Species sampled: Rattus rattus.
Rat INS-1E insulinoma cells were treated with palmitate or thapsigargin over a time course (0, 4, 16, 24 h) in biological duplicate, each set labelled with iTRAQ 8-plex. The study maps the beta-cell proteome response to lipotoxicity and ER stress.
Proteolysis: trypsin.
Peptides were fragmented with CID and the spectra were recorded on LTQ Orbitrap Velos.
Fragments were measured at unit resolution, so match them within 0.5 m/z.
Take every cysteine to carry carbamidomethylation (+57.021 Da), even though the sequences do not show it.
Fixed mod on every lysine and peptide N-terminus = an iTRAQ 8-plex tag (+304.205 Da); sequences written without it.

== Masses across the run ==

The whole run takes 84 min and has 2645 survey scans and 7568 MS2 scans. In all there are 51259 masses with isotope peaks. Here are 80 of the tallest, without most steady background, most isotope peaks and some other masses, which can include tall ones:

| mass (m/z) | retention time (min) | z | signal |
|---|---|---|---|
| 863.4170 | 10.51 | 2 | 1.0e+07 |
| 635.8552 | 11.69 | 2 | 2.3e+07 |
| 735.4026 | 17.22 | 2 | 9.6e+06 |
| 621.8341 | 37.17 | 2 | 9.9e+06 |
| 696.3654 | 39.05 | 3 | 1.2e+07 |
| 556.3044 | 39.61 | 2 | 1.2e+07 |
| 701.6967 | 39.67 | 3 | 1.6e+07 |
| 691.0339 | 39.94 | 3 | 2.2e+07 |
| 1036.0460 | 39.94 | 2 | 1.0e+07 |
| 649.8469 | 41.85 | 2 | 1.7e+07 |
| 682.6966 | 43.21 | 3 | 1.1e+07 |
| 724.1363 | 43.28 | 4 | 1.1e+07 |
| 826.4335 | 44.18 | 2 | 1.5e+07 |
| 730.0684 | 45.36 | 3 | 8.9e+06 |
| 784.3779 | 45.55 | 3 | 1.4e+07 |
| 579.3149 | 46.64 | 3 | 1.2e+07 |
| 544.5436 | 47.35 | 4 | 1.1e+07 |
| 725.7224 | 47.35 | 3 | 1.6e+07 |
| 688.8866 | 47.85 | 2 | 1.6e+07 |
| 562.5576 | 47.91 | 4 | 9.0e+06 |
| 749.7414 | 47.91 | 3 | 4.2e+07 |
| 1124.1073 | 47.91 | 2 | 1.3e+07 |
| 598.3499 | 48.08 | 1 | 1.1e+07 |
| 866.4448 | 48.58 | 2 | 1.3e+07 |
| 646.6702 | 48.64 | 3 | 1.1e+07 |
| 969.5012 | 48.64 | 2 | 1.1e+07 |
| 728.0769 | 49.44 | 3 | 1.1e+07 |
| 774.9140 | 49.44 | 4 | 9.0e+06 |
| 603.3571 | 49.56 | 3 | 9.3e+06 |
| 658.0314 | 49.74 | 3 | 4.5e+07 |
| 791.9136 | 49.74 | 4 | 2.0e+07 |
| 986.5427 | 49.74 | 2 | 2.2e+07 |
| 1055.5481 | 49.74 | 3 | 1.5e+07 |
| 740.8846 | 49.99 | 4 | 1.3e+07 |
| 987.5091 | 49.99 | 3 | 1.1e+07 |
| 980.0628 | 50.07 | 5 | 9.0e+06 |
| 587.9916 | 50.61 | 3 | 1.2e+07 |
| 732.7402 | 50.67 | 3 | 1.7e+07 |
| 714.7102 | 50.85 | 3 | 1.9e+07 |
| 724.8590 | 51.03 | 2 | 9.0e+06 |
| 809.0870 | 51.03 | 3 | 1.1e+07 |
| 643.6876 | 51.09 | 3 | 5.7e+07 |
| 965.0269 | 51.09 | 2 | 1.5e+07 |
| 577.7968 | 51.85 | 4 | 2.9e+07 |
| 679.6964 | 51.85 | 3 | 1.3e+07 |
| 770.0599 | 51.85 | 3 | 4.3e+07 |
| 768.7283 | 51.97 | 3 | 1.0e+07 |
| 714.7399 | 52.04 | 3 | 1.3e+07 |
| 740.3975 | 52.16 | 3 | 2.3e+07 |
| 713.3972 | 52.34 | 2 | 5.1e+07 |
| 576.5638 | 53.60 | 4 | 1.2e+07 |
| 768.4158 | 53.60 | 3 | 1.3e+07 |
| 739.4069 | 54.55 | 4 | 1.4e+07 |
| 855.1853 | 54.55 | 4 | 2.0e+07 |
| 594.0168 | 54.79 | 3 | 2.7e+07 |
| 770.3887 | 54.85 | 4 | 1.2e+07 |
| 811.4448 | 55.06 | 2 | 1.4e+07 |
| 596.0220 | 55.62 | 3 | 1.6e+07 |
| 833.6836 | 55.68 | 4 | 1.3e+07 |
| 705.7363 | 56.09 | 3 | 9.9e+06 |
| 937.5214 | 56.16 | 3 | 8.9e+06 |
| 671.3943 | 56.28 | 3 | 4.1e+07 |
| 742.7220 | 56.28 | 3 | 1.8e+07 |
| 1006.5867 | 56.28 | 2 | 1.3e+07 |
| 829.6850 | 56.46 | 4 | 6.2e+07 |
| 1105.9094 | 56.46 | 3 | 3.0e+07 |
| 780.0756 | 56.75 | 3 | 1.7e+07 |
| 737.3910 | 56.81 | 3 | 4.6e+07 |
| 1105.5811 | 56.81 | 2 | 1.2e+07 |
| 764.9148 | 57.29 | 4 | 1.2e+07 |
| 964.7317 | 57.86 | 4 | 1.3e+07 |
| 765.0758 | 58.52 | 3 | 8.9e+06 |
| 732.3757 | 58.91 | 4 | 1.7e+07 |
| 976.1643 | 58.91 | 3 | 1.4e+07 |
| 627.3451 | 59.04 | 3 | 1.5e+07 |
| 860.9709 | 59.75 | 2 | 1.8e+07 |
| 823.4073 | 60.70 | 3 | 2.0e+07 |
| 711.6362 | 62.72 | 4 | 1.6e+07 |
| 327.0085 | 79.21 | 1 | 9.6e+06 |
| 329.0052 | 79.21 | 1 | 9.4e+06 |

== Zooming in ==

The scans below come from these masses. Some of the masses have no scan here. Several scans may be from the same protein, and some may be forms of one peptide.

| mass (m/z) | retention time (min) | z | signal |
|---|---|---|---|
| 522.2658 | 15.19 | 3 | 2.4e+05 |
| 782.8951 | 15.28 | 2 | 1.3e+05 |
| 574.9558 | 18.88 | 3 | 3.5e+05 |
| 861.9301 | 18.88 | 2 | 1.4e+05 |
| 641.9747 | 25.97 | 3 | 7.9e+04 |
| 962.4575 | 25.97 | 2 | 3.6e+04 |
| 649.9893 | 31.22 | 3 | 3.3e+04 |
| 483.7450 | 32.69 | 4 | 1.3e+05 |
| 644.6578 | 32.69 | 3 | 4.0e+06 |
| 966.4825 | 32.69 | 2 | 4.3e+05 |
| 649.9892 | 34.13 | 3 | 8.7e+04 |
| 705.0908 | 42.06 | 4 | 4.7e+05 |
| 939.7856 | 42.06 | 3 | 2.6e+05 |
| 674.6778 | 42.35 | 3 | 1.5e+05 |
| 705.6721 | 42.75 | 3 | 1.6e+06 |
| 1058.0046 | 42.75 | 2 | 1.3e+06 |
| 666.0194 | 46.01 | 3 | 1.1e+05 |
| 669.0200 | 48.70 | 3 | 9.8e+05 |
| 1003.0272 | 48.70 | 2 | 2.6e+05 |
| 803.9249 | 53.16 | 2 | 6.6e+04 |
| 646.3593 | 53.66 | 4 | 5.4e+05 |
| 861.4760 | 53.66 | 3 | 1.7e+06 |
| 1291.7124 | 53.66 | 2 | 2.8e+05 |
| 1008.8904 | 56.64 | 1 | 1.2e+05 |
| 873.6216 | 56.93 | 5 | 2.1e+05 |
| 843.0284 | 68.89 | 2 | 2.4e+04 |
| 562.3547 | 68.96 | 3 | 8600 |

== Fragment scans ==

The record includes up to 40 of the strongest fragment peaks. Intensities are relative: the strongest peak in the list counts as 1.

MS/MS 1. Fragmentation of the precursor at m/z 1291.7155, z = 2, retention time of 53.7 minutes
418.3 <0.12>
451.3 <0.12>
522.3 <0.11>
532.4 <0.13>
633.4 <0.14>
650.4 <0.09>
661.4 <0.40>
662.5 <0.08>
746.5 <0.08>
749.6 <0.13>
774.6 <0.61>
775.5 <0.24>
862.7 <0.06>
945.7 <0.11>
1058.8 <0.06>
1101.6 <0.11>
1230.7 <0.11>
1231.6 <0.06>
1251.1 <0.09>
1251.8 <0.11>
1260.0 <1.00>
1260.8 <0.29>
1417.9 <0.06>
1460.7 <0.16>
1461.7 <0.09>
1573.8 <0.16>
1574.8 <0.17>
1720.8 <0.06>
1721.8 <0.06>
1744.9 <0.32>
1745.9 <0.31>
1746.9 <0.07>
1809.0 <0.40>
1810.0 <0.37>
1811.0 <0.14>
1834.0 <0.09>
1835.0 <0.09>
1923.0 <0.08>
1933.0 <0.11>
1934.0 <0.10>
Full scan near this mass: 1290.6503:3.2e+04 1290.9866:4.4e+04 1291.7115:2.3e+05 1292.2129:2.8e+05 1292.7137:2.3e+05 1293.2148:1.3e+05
Best match: INELPTEETEIM[Oxidation]IVQAK - 99%
Labelled peaks: b4 (774.6); b3 (661.4); y13 (1809.0); y13 13C (1810.0); b4 13C (775.5); b11 13C (1574.8); b11 (1573.8); b10 (1460.7); a3 or y3-NH3 (633.4); b2 (532.4); y4 (749.6); y1 (451.3); b1 (418.3); b14 (1933.0); b8 (1230.7); y8 (1251.8); b7 (1101.6); y2 (522.3); b14 13C (1934.0); b13 13C (1835.0); y3 (650.4); b13 (1834.0); b10 13C (1461.7); a4 (746.5); b3 13C (662.5); b12 (1720.8); b12 13C (1721.8); b8 13C (1231.6); y5 (862.7)

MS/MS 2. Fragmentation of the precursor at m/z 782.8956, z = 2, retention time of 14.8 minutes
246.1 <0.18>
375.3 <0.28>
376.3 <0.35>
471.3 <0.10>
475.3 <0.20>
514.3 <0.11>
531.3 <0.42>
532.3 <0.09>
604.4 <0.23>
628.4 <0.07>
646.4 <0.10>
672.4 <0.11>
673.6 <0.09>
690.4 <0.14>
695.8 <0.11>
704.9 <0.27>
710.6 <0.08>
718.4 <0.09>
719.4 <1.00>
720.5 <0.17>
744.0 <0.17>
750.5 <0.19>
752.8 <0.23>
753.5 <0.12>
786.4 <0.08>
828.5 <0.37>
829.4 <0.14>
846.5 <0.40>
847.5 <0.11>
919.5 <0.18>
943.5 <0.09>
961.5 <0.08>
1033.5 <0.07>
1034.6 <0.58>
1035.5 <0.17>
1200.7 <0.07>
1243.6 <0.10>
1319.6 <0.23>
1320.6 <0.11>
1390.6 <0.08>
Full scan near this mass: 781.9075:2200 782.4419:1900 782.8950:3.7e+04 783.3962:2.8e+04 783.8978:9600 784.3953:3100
Best match: AVEDAEDREAR - 99%
Labelled peaks: b4 (719.4); b7 (1034.6); y4 (531.3); y7 (846.5); y7-H2O (828.5); b1 (376.3); y3 (375.3); b3 (604.4); b9 (1319.6); b2 (475.3); y2 (246.1); b6 (919.5); b7 13C (1035.5); b4 13C (720.5); b9 13C (1320.6); y4-NH3 (514.3); y7 13C (847.5); y5 (646.4); y8-H2O (943.5); y4 13C (532.3); b10 (1390.6); y8 (961.5); y5-H2O (628.4)

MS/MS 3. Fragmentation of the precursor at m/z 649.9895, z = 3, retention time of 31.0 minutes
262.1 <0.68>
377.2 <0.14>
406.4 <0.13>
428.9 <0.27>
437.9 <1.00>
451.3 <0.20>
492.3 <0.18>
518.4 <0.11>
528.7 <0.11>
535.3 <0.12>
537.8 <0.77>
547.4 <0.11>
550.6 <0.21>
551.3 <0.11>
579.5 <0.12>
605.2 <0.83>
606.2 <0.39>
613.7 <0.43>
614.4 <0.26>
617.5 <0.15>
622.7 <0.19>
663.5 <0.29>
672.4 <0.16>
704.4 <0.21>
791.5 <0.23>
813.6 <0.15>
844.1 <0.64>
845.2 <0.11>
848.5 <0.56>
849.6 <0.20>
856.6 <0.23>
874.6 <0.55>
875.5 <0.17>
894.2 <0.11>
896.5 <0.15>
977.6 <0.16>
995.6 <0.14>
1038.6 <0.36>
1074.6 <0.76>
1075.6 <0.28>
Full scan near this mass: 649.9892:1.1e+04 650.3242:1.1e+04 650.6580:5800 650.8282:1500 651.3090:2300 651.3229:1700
Best match: TLH[Oxidation]SDPEGSVIDDSR - 65%
Labelled peaks: b5++ (437.9); y5 (605.2); y10++ (537.8); y10 (1074.6); y2 (262.1); b13++ (844.1); y8 (848.5); b5 (874.6); y5 13C (606.2); b10-H2O++ (663.5); y10 13C (1075.6); y7 (791.5); b5-H2O (856.6); y6 (704.4); y8 13C (849.6); b9++ (622.7); y4 (492.3); b5 13C (875.5); y9 (977.6); b3 or b10++ (672.4); y3 (377.2); b1 (406.4); b8++ (579.5); b7++ (551.3)

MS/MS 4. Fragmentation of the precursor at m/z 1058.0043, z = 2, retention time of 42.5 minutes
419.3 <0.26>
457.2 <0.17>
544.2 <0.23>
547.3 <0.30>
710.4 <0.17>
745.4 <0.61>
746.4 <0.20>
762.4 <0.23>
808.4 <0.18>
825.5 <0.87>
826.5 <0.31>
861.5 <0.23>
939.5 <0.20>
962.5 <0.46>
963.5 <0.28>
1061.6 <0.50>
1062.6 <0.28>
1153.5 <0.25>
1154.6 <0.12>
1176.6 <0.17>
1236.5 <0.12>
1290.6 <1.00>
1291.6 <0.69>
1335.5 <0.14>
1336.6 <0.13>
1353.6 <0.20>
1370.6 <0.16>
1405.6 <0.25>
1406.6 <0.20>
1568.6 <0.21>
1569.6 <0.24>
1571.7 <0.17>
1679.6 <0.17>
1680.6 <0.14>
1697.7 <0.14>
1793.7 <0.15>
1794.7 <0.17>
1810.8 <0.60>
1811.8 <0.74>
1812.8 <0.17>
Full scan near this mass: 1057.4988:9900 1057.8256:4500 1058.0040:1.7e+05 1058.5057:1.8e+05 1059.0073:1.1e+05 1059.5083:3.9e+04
Best match: NQYDNDVTVW[Dioxidation]SPQGR - 90%
Labelled peaks: y11 (1290.6); b4 (825.5); y11 13C (1291.6); y6-NH3 (745.4); y9 (1061.6); y8 (962.5); b4 13C (826.5); b2 (547.3); y8 13C (963.5); y9 13C (1062.6); b1 (419.3); b7 (1153.5); y12 (1405.6); y13 13C (1569.6); y7 (861.5); y5 (544.2); y6 (762.4); y13 (1568.6); y6-NH3 13C (746.4); b5 (939.5); y12 13C (1406.6); b9 (1353.6); b4-NH3 (808.4); y14-NH3 (1679.6); b10 (1571.7); y10 (1176.6); b3 (710.4); y4 (457.2); y14-NH3 13C (1680.6); b7 13C (1154.6); b8-H2O (1236.5)

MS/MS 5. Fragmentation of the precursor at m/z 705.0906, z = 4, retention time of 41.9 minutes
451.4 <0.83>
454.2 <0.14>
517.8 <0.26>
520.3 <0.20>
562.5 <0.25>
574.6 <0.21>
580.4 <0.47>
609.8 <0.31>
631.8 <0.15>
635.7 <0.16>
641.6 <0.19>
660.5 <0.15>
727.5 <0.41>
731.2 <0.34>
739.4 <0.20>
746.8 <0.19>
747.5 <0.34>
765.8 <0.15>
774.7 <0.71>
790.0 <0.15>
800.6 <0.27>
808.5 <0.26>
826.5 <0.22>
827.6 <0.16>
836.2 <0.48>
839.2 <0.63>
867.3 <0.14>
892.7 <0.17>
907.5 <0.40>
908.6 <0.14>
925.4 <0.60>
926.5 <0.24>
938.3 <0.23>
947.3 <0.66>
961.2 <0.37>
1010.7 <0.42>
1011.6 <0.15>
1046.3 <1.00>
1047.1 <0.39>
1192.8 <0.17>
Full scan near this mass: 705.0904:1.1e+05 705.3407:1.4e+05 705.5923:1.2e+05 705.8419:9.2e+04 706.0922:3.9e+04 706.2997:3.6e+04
Best match: DM[Oxidation]GDSVSEESNQALHVAM[Oxidation]EK - 99%
Labelled peaks: b17++ (1046.3); y1 (451.4); y11++ (774.7); y14++ (947.3); y12++ (839.2); b6 (925.4); b13++ (836.2); y2 (580.4); b16++ (1010.7); y3 (727.5); b6-H2O (907.5); b15++ (961.2); y10++ (731.2); b12++ (800.6); b5-H2O (808.5); y2-H2O (562.5); b6 13C (926.5); b5 (826.5); y7++ (574.6); b4 (739.4); b14++ (892.7); y14+++ (631.8); b6-H2O 13C (908.6)

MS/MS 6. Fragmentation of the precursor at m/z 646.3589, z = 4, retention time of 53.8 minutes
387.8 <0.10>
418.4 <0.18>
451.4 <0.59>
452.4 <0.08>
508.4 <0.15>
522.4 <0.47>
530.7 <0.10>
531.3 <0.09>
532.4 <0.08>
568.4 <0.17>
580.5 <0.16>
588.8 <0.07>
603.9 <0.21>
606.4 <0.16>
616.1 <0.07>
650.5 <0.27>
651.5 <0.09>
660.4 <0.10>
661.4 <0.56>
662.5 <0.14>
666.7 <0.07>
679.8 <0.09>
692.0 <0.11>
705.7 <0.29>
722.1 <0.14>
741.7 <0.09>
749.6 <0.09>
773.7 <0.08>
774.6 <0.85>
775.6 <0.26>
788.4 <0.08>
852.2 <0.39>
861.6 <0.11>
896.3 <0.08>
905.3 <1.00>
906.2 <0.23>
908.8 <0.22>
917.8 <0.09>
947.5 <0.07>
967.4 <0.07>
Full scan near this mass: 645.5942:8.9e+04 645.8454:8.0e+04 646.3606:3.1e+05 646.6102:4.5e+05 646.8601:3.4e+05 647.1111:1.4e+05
The same neutral mass as scan 1, in a different charge state and at about the same time. The peaks in common include scan 1's b1, b2, b3, b4, y1, y2, y3 and y4.
Best match: INELPTEETEIM[Oxidation]IVQAK - 99%
Labelled peaks: y13++ (905.3); b4 (774.6); y1 (451.4); b3 (661.4); y2 (522.4); b12-H2O++ (852.2); y3 (650.5); b4 13C (775.6); b1 (418.4); b3 13C (662.5); b10-H2O++ (722.1); y4 (749.6); b13++ (917.8); y10++ (741.7); y3 13C (651.5); y1 13C (452.4); b2 (532.4); b8++ (616.1); b14++ (967.4); b9++ (666.7)

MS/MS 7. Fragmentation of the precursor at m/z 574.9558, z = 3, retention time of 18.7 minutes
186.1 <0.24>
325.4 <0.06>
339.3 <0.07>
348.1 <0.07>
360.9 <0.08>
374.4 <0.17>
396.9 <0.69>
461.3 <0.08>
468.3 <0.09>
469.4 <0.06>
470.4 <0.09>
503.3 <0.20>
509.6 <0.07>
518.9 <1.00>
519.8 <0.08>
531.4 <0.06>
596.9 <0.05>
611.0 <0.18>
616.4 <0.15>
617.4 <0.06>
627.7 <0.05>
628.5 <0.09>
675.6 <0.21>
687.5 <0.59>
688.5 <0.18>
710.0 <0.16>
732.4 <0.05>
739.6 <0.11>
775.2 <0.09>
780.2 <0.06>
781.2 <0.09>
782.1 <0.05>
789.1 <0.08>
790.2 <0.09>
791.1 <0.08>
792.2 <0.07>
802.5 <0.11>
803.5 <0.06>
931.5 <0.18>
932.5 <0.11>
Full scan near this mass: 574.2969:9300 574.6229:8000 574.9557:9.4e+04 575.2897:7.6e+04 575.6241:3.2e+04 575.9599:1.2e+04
Best match: SREDEDALEQAR - 99%
Labelled peaks: b6++ (518.9); b4++ (396.9); y6 (687.5); b9++ (675.6); y4 (503.3); y8 (931.5); y6 13C (688.5); b8++ (611.0); y3 (374.4); y5 (616.4); y7 (802.5); b10++ (739.6); y8 13C (932.5); b11++ (775.2); b5++ (461.3); b3++ (339.3); b2-NH3 (531.4); y5 13C (617.4); y7 13C (803.5)

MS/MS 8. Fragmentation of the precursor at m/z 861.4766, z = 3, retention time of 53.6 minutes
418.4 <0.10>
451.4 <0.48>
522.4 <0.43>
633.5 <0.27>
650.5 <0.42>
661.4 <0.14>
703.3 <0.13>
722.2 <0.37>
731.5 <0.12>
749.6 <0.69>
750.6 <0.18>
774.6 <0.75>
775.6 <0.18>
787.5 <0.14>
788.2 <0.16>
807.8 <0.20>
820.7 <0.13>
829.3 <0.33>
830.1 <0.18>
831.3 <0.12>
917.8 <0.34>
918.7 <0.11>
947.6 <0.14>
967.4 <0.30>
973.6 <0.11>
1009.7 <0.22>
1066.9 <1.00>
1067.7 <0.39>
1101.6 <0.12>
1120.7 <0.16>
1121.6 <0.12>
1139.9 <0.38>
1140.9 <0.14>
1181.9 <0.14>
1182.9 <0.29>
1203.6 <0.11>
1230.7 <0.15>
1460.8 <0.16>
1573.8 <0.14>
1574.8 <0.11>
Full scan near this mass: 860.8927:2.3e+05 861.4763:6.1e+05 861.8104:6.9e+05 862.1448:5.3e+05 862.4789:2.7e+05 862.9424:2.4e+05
Same neutral mass as scan 6, in a different charge state and at about the same time. The peaks in common include scan 6's b3, b4, b13++, b14++, y1, y2, y3 and y4.
Best match: INELPTEETEIM[Oxidation]IVQAK - 99%
Labelled peaks: b16++ (1066.9); b4 (774.6); y4 (749.6); y1 (451.4); y2 (522.4); y3 (650.5); b10-H2O++ (722.2); b13++ (917.8); b14++ (967.4); a3 or y3-NH3 (633.5); y6 (1009.7); y4 13C (750.6); b4 13C (775.6); b10 (1460.8); b8 (1230.7); b11 (1573.8); b11++ (787.5); b3 (661.4); b7 (1101.6); b11 13C (1574.8); b1 (418.4)

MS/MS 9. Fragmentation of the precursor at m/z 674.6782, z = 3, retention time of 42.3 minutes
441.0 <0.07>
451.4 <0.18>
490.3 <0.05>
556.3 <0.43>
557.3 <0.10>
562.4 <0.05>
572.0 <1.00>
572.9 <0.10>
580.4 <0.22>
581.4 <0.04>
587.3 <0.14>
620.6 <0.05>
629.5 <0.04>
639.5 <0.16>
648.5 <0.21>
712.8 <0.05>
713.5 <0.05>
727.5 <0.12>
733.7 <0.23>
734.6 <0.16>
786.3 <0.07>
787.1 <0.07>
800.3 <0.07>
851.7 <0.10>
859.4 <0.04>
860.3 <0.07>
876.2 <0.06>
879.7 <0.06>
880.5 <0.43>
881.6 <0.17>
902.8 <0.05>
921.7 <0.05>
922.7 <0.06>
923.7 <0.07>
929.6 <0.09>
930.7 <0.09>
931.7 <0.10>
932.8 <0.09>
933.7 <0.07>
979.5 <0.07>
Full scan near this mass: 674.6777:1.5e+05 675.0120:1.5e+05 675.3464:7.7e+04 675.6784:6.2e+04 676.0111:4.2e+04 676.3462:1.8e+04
Best match: GNEQFVDNSFEK - 90%
Labelled peaks: y7++ (572.0); b5 (880.5); y2 (580.4); b9++ (648.5); y1 (451.4); b5 13C (881.6); b9-H2O++ (639.5); b3-H2O (587.3); y3 (727.5); b6 (979.5); y2-H2O (562.4); b6++ (490.3); y2 13C (581.4)

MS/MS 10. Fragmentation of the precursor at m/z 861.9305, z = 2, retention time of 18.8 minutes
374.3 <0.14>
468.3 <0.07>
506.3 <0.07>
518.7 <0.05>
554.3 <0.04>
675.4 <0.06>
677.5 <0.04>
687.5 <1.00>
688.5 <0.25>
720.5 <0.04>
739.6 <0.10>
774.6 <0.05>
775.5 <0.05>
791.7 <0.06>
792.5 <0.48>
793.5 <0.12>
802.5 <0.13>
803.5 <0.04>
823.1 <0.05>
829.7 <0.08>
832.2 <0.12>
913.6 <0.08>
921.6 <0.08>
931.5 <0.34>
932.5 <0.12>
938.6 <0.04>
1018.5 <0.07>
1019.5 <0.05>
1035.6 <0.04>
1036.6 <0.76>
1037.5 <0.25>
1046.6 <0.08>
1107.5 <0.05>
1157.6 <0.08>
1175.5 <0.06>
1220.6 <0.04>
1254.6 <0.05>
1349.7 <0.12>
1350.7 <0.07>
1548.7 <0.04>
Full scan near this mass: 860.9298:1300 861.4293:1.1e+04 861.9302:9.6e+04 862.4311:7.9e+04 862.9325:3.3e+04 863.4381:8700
Same neutral mass as scan 7, at another charge and at about the same time. The peaks in common include that scan's b9++, b10++, y3, y6, y7 and y8.
Best match: SREDEDALEQAR - 99%
Labelled peaks: y6 (687.5); b6 (1036.6); b4 (792.5); y8 (931.5); b6 13C (1037.5); y6 13C (688.5); y3 (374.3); y7 (802.5); b9 (1349.7); b4 13C (793.5); y8 13C (932.5); b10++ (739.6); b5 (921.6); y10-H2O (1157.6); y9 (1046.6); y8-H2O (913.6); b9 13C (1350.7); b6-H2O (1018.5); b9++ (675.4); y10 (1175.5); b4-H2O (774.6); b7 (1107.5); b8 (1220.6); b11 (1548.7); b3 (677.5); y7 13C (803.5)

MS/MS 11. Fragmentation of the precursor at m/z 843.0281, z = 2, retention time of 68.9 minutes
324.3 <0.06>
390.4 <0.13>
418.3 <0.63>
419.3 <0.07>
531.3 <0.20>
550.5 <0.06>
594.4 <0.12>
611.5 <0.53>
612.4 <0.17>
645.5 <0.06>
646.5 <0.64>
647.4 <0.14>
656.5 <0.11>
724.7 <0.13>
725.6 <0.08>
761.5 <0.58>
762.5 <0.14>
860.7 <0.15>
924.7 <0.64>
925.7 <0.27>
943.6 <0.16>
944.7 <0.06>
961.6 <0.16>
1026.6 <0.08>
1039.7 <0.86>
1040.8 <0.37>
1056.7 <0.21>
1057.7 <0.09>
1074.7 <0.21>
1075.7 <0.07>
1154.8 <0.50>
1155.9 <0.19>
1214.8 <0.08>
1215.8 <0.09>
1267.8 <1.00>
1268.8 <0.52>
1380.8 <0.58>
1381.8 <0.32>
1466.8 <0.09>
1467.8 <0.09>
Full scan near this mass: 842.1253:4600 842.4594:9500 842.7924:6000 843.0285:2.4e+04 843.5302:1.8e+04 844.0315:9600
Best match: ILDDVTIPLLLR - 99%
Labelled peaks: y11 (1267.8); y9 (1039.7); b3 (646.5); y8 (924.7); b1 (418.3); b4 (761.5); y5 (611.5); y11 13C (1268.8); y10 (1154.8); y9 13C (1040.8); y8 13C (925.7); b7 (1074.7); b7-H2O (1056.7); b2 (531.3); y10 13C (1155.9); y5 13C (612.4); b6-H2O (943.6); b6 (961.6); b5 (860.7); b3 13C (647.4); b4 13C (762.5); a1 (390.4); y6 (724.7); y5-NH3 (594.4); b7-H2O 13C (1057.7); y6 13C (725.6); b7 13C (1075.7); b1 13C (419.3); b6-H2O 13C (944.7)

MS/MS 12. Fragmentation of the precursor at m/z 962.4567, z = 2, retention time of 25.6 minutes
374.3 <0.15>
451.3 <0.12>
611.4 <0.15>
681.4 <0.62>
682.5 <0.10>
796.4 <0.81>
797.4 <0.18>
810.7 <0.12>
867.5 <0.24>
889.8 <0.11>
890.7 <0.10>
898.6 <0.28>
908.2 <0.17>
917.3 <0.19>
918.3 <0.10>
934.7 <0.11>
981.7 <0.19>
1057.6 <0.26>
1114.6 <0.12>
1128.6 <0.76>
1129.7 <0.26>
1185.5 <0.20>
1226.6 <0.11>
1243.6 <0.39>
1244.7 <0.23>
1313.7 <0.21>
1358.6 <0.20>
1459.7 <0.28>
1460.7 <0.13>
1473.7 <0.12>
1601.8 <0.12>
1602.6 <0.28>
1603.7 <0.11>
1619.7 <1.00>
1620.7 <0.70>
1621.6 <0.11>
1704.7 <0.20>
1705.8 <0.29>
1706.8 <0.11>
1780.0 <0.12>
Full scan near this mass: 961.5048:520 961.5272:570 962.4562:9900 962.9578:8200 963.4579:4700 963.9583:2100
Best match: CTDDFNGAQCK - 99%
Labelled peaks: b4 (796.4); y7 (1128.6); b3 (681.4); y8 (1243.6); y10 (1459.7); b6 (1057.6); y7 13C (1129.7); y5 (867.5); y8 13C (1244.7); b9 (1313.7); b8 (1185.5); y9 (1358.6); y6 (981.7); b4 13C (797.4); y2 (611.4); y10 13C (1460.7); y1 (451.3); b7 (1114.6); y4 (810.7); b10 (1473.7); y8-NH3 (1226.6); b3 13C (682.5)

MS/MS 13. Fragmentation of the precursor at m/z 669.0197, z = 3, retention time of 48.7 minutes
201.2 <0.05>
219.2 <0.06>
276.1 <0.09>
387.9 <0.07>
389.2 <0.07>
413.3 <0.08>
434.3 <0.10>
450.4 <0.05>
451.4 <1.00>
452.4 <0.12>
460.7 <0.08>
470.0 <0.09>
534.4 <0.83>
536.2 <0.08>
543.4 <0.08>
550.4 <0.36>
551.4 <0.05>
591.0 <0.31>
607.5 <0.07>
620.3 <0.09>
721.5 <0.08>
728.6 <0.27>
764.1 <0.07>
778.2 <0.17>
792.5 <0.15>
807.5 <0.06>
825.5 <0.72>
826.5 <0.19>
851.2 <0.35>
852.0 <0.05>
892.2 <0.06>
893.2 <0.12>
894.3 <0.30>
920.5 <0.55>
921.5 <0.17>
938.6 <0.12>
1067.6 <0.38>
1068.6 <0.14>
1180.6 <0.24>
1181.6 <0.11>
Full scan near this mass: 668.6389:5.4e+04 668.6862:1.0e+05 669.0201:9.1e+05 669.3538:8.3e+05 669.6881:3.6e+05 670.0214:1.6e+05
Best match: EGETAQFLCDVK - 99%
Labelled peaks: y1 (451.4); b7++ (534.4); y4 (825.5); b6 (920.5); b7 (1067.6); y2 (550.4); b8++ (591.0); b10++ (728.6); b8 (1180.6); y4 13C (826.5); b11++ (778.2); b6 13C (921.5); b5 (792.5); b7 13C (1068.6); y5 (938.6); y1 13C (452.4); b8 13C (1181.6); b1 (434.3); b3 (620.3); y5++ (470.0); y4++ (413.3); b6++ (460.7); b4 (721.5); y6++ (543.4); y7++ (607.5); y4-H2O (807.5); y2 13C (551.4)

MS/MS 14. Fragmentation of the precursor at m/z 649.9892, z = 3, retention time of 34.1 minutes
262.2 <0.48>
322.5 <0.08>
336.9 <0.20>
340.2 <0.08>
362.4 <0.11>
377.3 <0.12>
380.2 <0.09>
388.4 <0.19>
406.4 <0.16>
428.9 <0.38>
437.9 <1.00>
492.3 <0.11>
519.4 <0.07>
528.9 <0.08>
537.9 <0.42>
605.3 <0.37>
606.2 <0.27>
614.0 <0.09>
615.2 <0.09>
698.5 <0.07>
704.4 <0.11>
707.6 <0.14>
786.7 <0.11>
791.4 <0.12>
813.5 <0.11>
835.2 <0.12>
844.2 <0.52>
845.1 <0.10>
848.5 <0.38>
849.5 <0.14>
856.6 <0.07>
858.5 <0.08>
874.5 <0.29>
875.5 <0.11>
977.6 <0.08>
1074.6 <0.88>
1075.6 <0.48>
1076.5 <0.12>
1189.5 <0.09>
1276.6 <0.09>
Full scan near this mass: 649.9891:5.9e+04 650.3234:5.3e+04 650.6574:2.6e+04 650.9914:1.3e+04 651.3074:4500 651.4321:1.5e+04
Best match: TLH[Oxidation]SDPEGSVIDDSR - 75%
Labelled peaks: b5++ (437.9); y10 (1074.6); b13++ (844.2); y10 13C (1075.6); y2 (262.2); y10++ (537.9); y8 (848.5); y5 (605.3); b5 (874.5); b3++ (336.9); b1 (406.4); y8 13C (849.5); b13-H2O++ (835.2); y7 (791.4); y3 (377.3); b5 13C (875.5); y6 (704.4); y4 (492.3); b12++ (786.7); b9-H2O++ (614.0); y12 (1276.6); b4++ (380.2); y11 (1189.5); y10-H2O++ (528.9); y9 (977.6); b2 (519.4); b5-H2O (856.6)

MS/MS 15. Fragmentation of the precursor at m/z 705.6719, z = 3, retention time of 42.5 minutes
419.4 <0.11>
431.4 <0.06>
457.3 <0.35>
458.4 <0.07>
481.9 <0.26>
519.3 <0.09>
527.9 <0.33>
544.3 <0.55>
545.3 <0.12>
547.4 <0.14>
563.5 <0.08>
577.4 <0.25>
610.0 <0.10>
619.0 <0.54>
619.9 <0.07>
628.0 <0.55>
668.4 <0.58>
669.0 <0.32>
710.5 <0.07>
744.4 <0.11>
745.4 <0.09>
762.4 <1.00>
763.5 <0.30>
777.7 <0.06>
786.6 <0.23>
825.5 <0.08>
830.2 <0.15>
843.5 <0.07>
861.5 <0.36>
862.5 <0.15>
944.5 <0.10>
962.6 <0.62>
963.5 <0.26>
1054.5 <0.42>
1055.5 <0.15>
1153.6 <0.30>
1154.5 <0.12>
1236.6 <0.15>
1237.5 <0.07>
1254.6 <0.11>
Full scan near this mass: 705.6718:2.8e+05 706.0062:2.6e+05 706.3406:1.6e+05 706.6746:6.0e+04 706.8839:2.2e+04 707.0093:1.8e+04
Same neutral mass as scan 4, in a different charge state and at about the same time. Shared peaks include that scan's b3, b4, b7, y4, y5, y6, y7 and y8.
Best match: NQYDNDVTVW[Dioxidation]SPQGR - 90%
Labelled peaks: y6 (762.4); y8 (962.6); b9-H2O++ (668.4); b8++ (628.0); y5 (544.3); b8-H2O++ (619.0); b6 (1054.5); y7 (861.5); y4 (457.3); b6++ (527.9); b7 (1153.6); y6 13C (763.5); y8++ (481.9); y8 13C (963.5); b7++ (577.4); b10++ (786.6); b11++ (830.2); y7 13C (862.5); b6 13C (1055.5); b8-H2O (1236.6); b2 (547.4); b7 13C (1154.5); y5 13C (545.3); y6-H2O (744.4); b1 (419.4); b8 (1254.6); y8-H2O (944.5); a2 (519.3); b4 (825.5); y4 13C (458.4); b3 (710.5); b8-H2O 13C (1237.5); y7-H2O (843.5); y7++ (431.4)

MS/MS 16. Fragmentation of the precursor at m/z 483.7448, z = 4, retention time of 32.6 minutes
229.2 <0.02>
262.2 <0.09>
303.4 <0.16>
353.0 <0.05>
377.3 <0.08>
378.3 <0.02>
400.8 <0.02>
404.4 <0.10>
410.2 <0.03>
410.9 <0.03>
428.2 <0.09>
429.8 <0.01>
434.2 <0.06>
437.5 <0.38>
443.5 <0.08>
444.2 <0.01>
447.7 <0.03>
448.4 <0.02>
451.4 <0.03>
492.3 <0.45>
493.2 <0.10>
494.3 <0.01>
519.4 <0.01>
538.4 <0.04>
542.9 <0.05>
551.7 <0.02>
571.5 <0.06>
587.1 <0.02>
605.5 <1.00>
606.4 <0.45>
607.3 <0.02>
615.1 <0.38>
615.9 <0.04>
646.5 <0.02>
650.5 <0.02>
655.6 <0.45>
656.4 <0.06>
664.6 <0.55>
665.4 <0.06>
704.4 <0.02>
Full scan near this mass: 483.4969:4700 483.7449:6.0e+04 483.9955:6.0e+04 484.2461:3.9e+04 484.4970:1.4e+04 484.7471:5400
Best match: TLHSDPEGSVIDDSR - 99%
Labelled peaks: y5 (605.5); b10++ (664.6); b10-H2O++ (655.6); y5 13C (606.4); y4 (492.3); b9++ (615.1); y5++ (303.4); y4 13C (493.2); y2 (262.2); y3 (377.3); b8++ (571.5); b7++ (542.9); b2 (519.4)

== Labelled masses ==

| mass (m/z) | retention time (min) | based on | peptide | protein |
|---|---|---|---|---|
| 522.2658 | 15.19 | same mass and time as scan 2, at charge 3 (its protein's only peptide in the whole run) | AVEDAEDREAR | Sppl2a (rests on one peptide) |
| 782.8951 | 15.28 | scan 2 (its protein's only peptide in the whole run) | AVEDAEDREAR | Sppl2a (rests on one peptide) |
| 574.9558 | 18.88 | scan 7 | SREDEDALEQAR | Brd4 |
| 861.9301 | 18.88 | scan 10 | SREDEDALEQAR | Brd4 |
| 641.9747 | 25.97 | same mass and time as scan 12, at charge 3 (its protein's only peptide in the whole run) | CTDDFNGAQCK | Psmc3 (rests on one peptide) |
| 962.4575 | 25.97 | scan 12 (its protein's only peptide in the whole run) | CTDDFNGAQCK | Psmc3 (rests on one peptide) |
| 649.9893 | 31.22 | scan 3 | TLH[Oxidation]SDPEGSVIDDSR (uncertain) | Aip, if the peptide is right |
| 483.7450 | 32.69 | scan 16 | TLHSDPEGSVIDDSR | Aip |
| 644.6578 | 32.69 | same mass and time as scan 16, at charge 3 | TLHSDPEGSVIDDSR | Aip |
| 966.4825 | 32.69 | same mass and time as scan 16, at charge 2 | TLHSDPEGSVIDDSR | Aip |
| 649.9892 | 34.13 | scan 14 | TLH[Oxidation]SDPEGSVIDDSR (uncertain) | Aip, if the peptide is right |
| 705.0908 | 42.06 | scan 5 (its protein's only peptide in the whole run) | DM[Oxidation]GDSVSEESNQALHVAM[Oxidation]EK | Golga2 (rests on one peptide) |
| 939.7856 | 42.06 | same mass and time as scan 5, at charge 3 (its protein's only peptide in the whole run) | DM[Oxidation]GDSVSEESNQALHVAM[Oxidation]EK | Golga2 (rests on one peptide) |
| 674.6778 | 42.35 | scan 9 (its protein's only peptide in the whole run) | GNEQFVDNSFEK | Ccp110 (rests on one peptide) |
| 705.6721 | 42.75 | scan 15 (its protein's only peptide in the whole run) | NQYDNDVTVW[Dioxidation]SPQGR | Psma1 (rests on one peptide) |
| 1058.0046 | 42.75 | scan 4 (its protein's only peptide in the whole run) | NQYDNDVTVW[Dioxidation]SPQGR | Psma1 (rests on one peptide) |
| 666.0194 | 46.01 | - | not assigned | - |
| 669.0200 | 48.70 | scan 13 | EGETAQFLCDVK | Aip |
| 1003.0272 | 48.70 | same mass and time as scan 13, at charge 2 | EGETAQFLCDVK | Aip |
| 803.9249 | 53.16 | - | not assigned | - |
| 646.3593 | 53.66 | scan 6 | INELPTEETEIM[Oxidation]IVQAK | Brd4 |
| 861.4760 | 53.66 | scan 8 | INELPTEETEIM[Oxidation]IVQAK | Brd4 |
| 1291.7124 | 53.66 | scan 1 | INELPTEETEIM[Oxidation]IVQAK | Brd4 |
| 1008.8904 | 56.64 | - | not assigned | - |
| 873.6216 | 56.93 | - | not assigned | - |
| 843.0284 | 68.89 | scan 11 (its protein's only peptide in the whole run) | ILDDVTIPLLLR | Usp35 (rests on one peptide) |
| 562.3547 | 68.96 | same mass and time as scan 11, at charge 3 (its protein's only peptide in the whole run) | ILDDVTIPLLLR | Usp35 (rests on one peptide) |

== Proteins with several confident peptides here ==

- Scans 1, 6, 7, 8 and 10: 2 peptides of Bromodomain containing 4 (Brd4, D3ZGX8, Rattus norvegicus). These scans cover residues 410-426 and 1518-1529 of its 1619 residues.
- Scans 13 and 16: 2 peptides of AH receptor-interacting protein (Aip, Q5FWY5, Rattus norvegicus). These scans cover residues 40-54 and 82-93 of its 330 residues. Scans 3 and 14 may belong here too.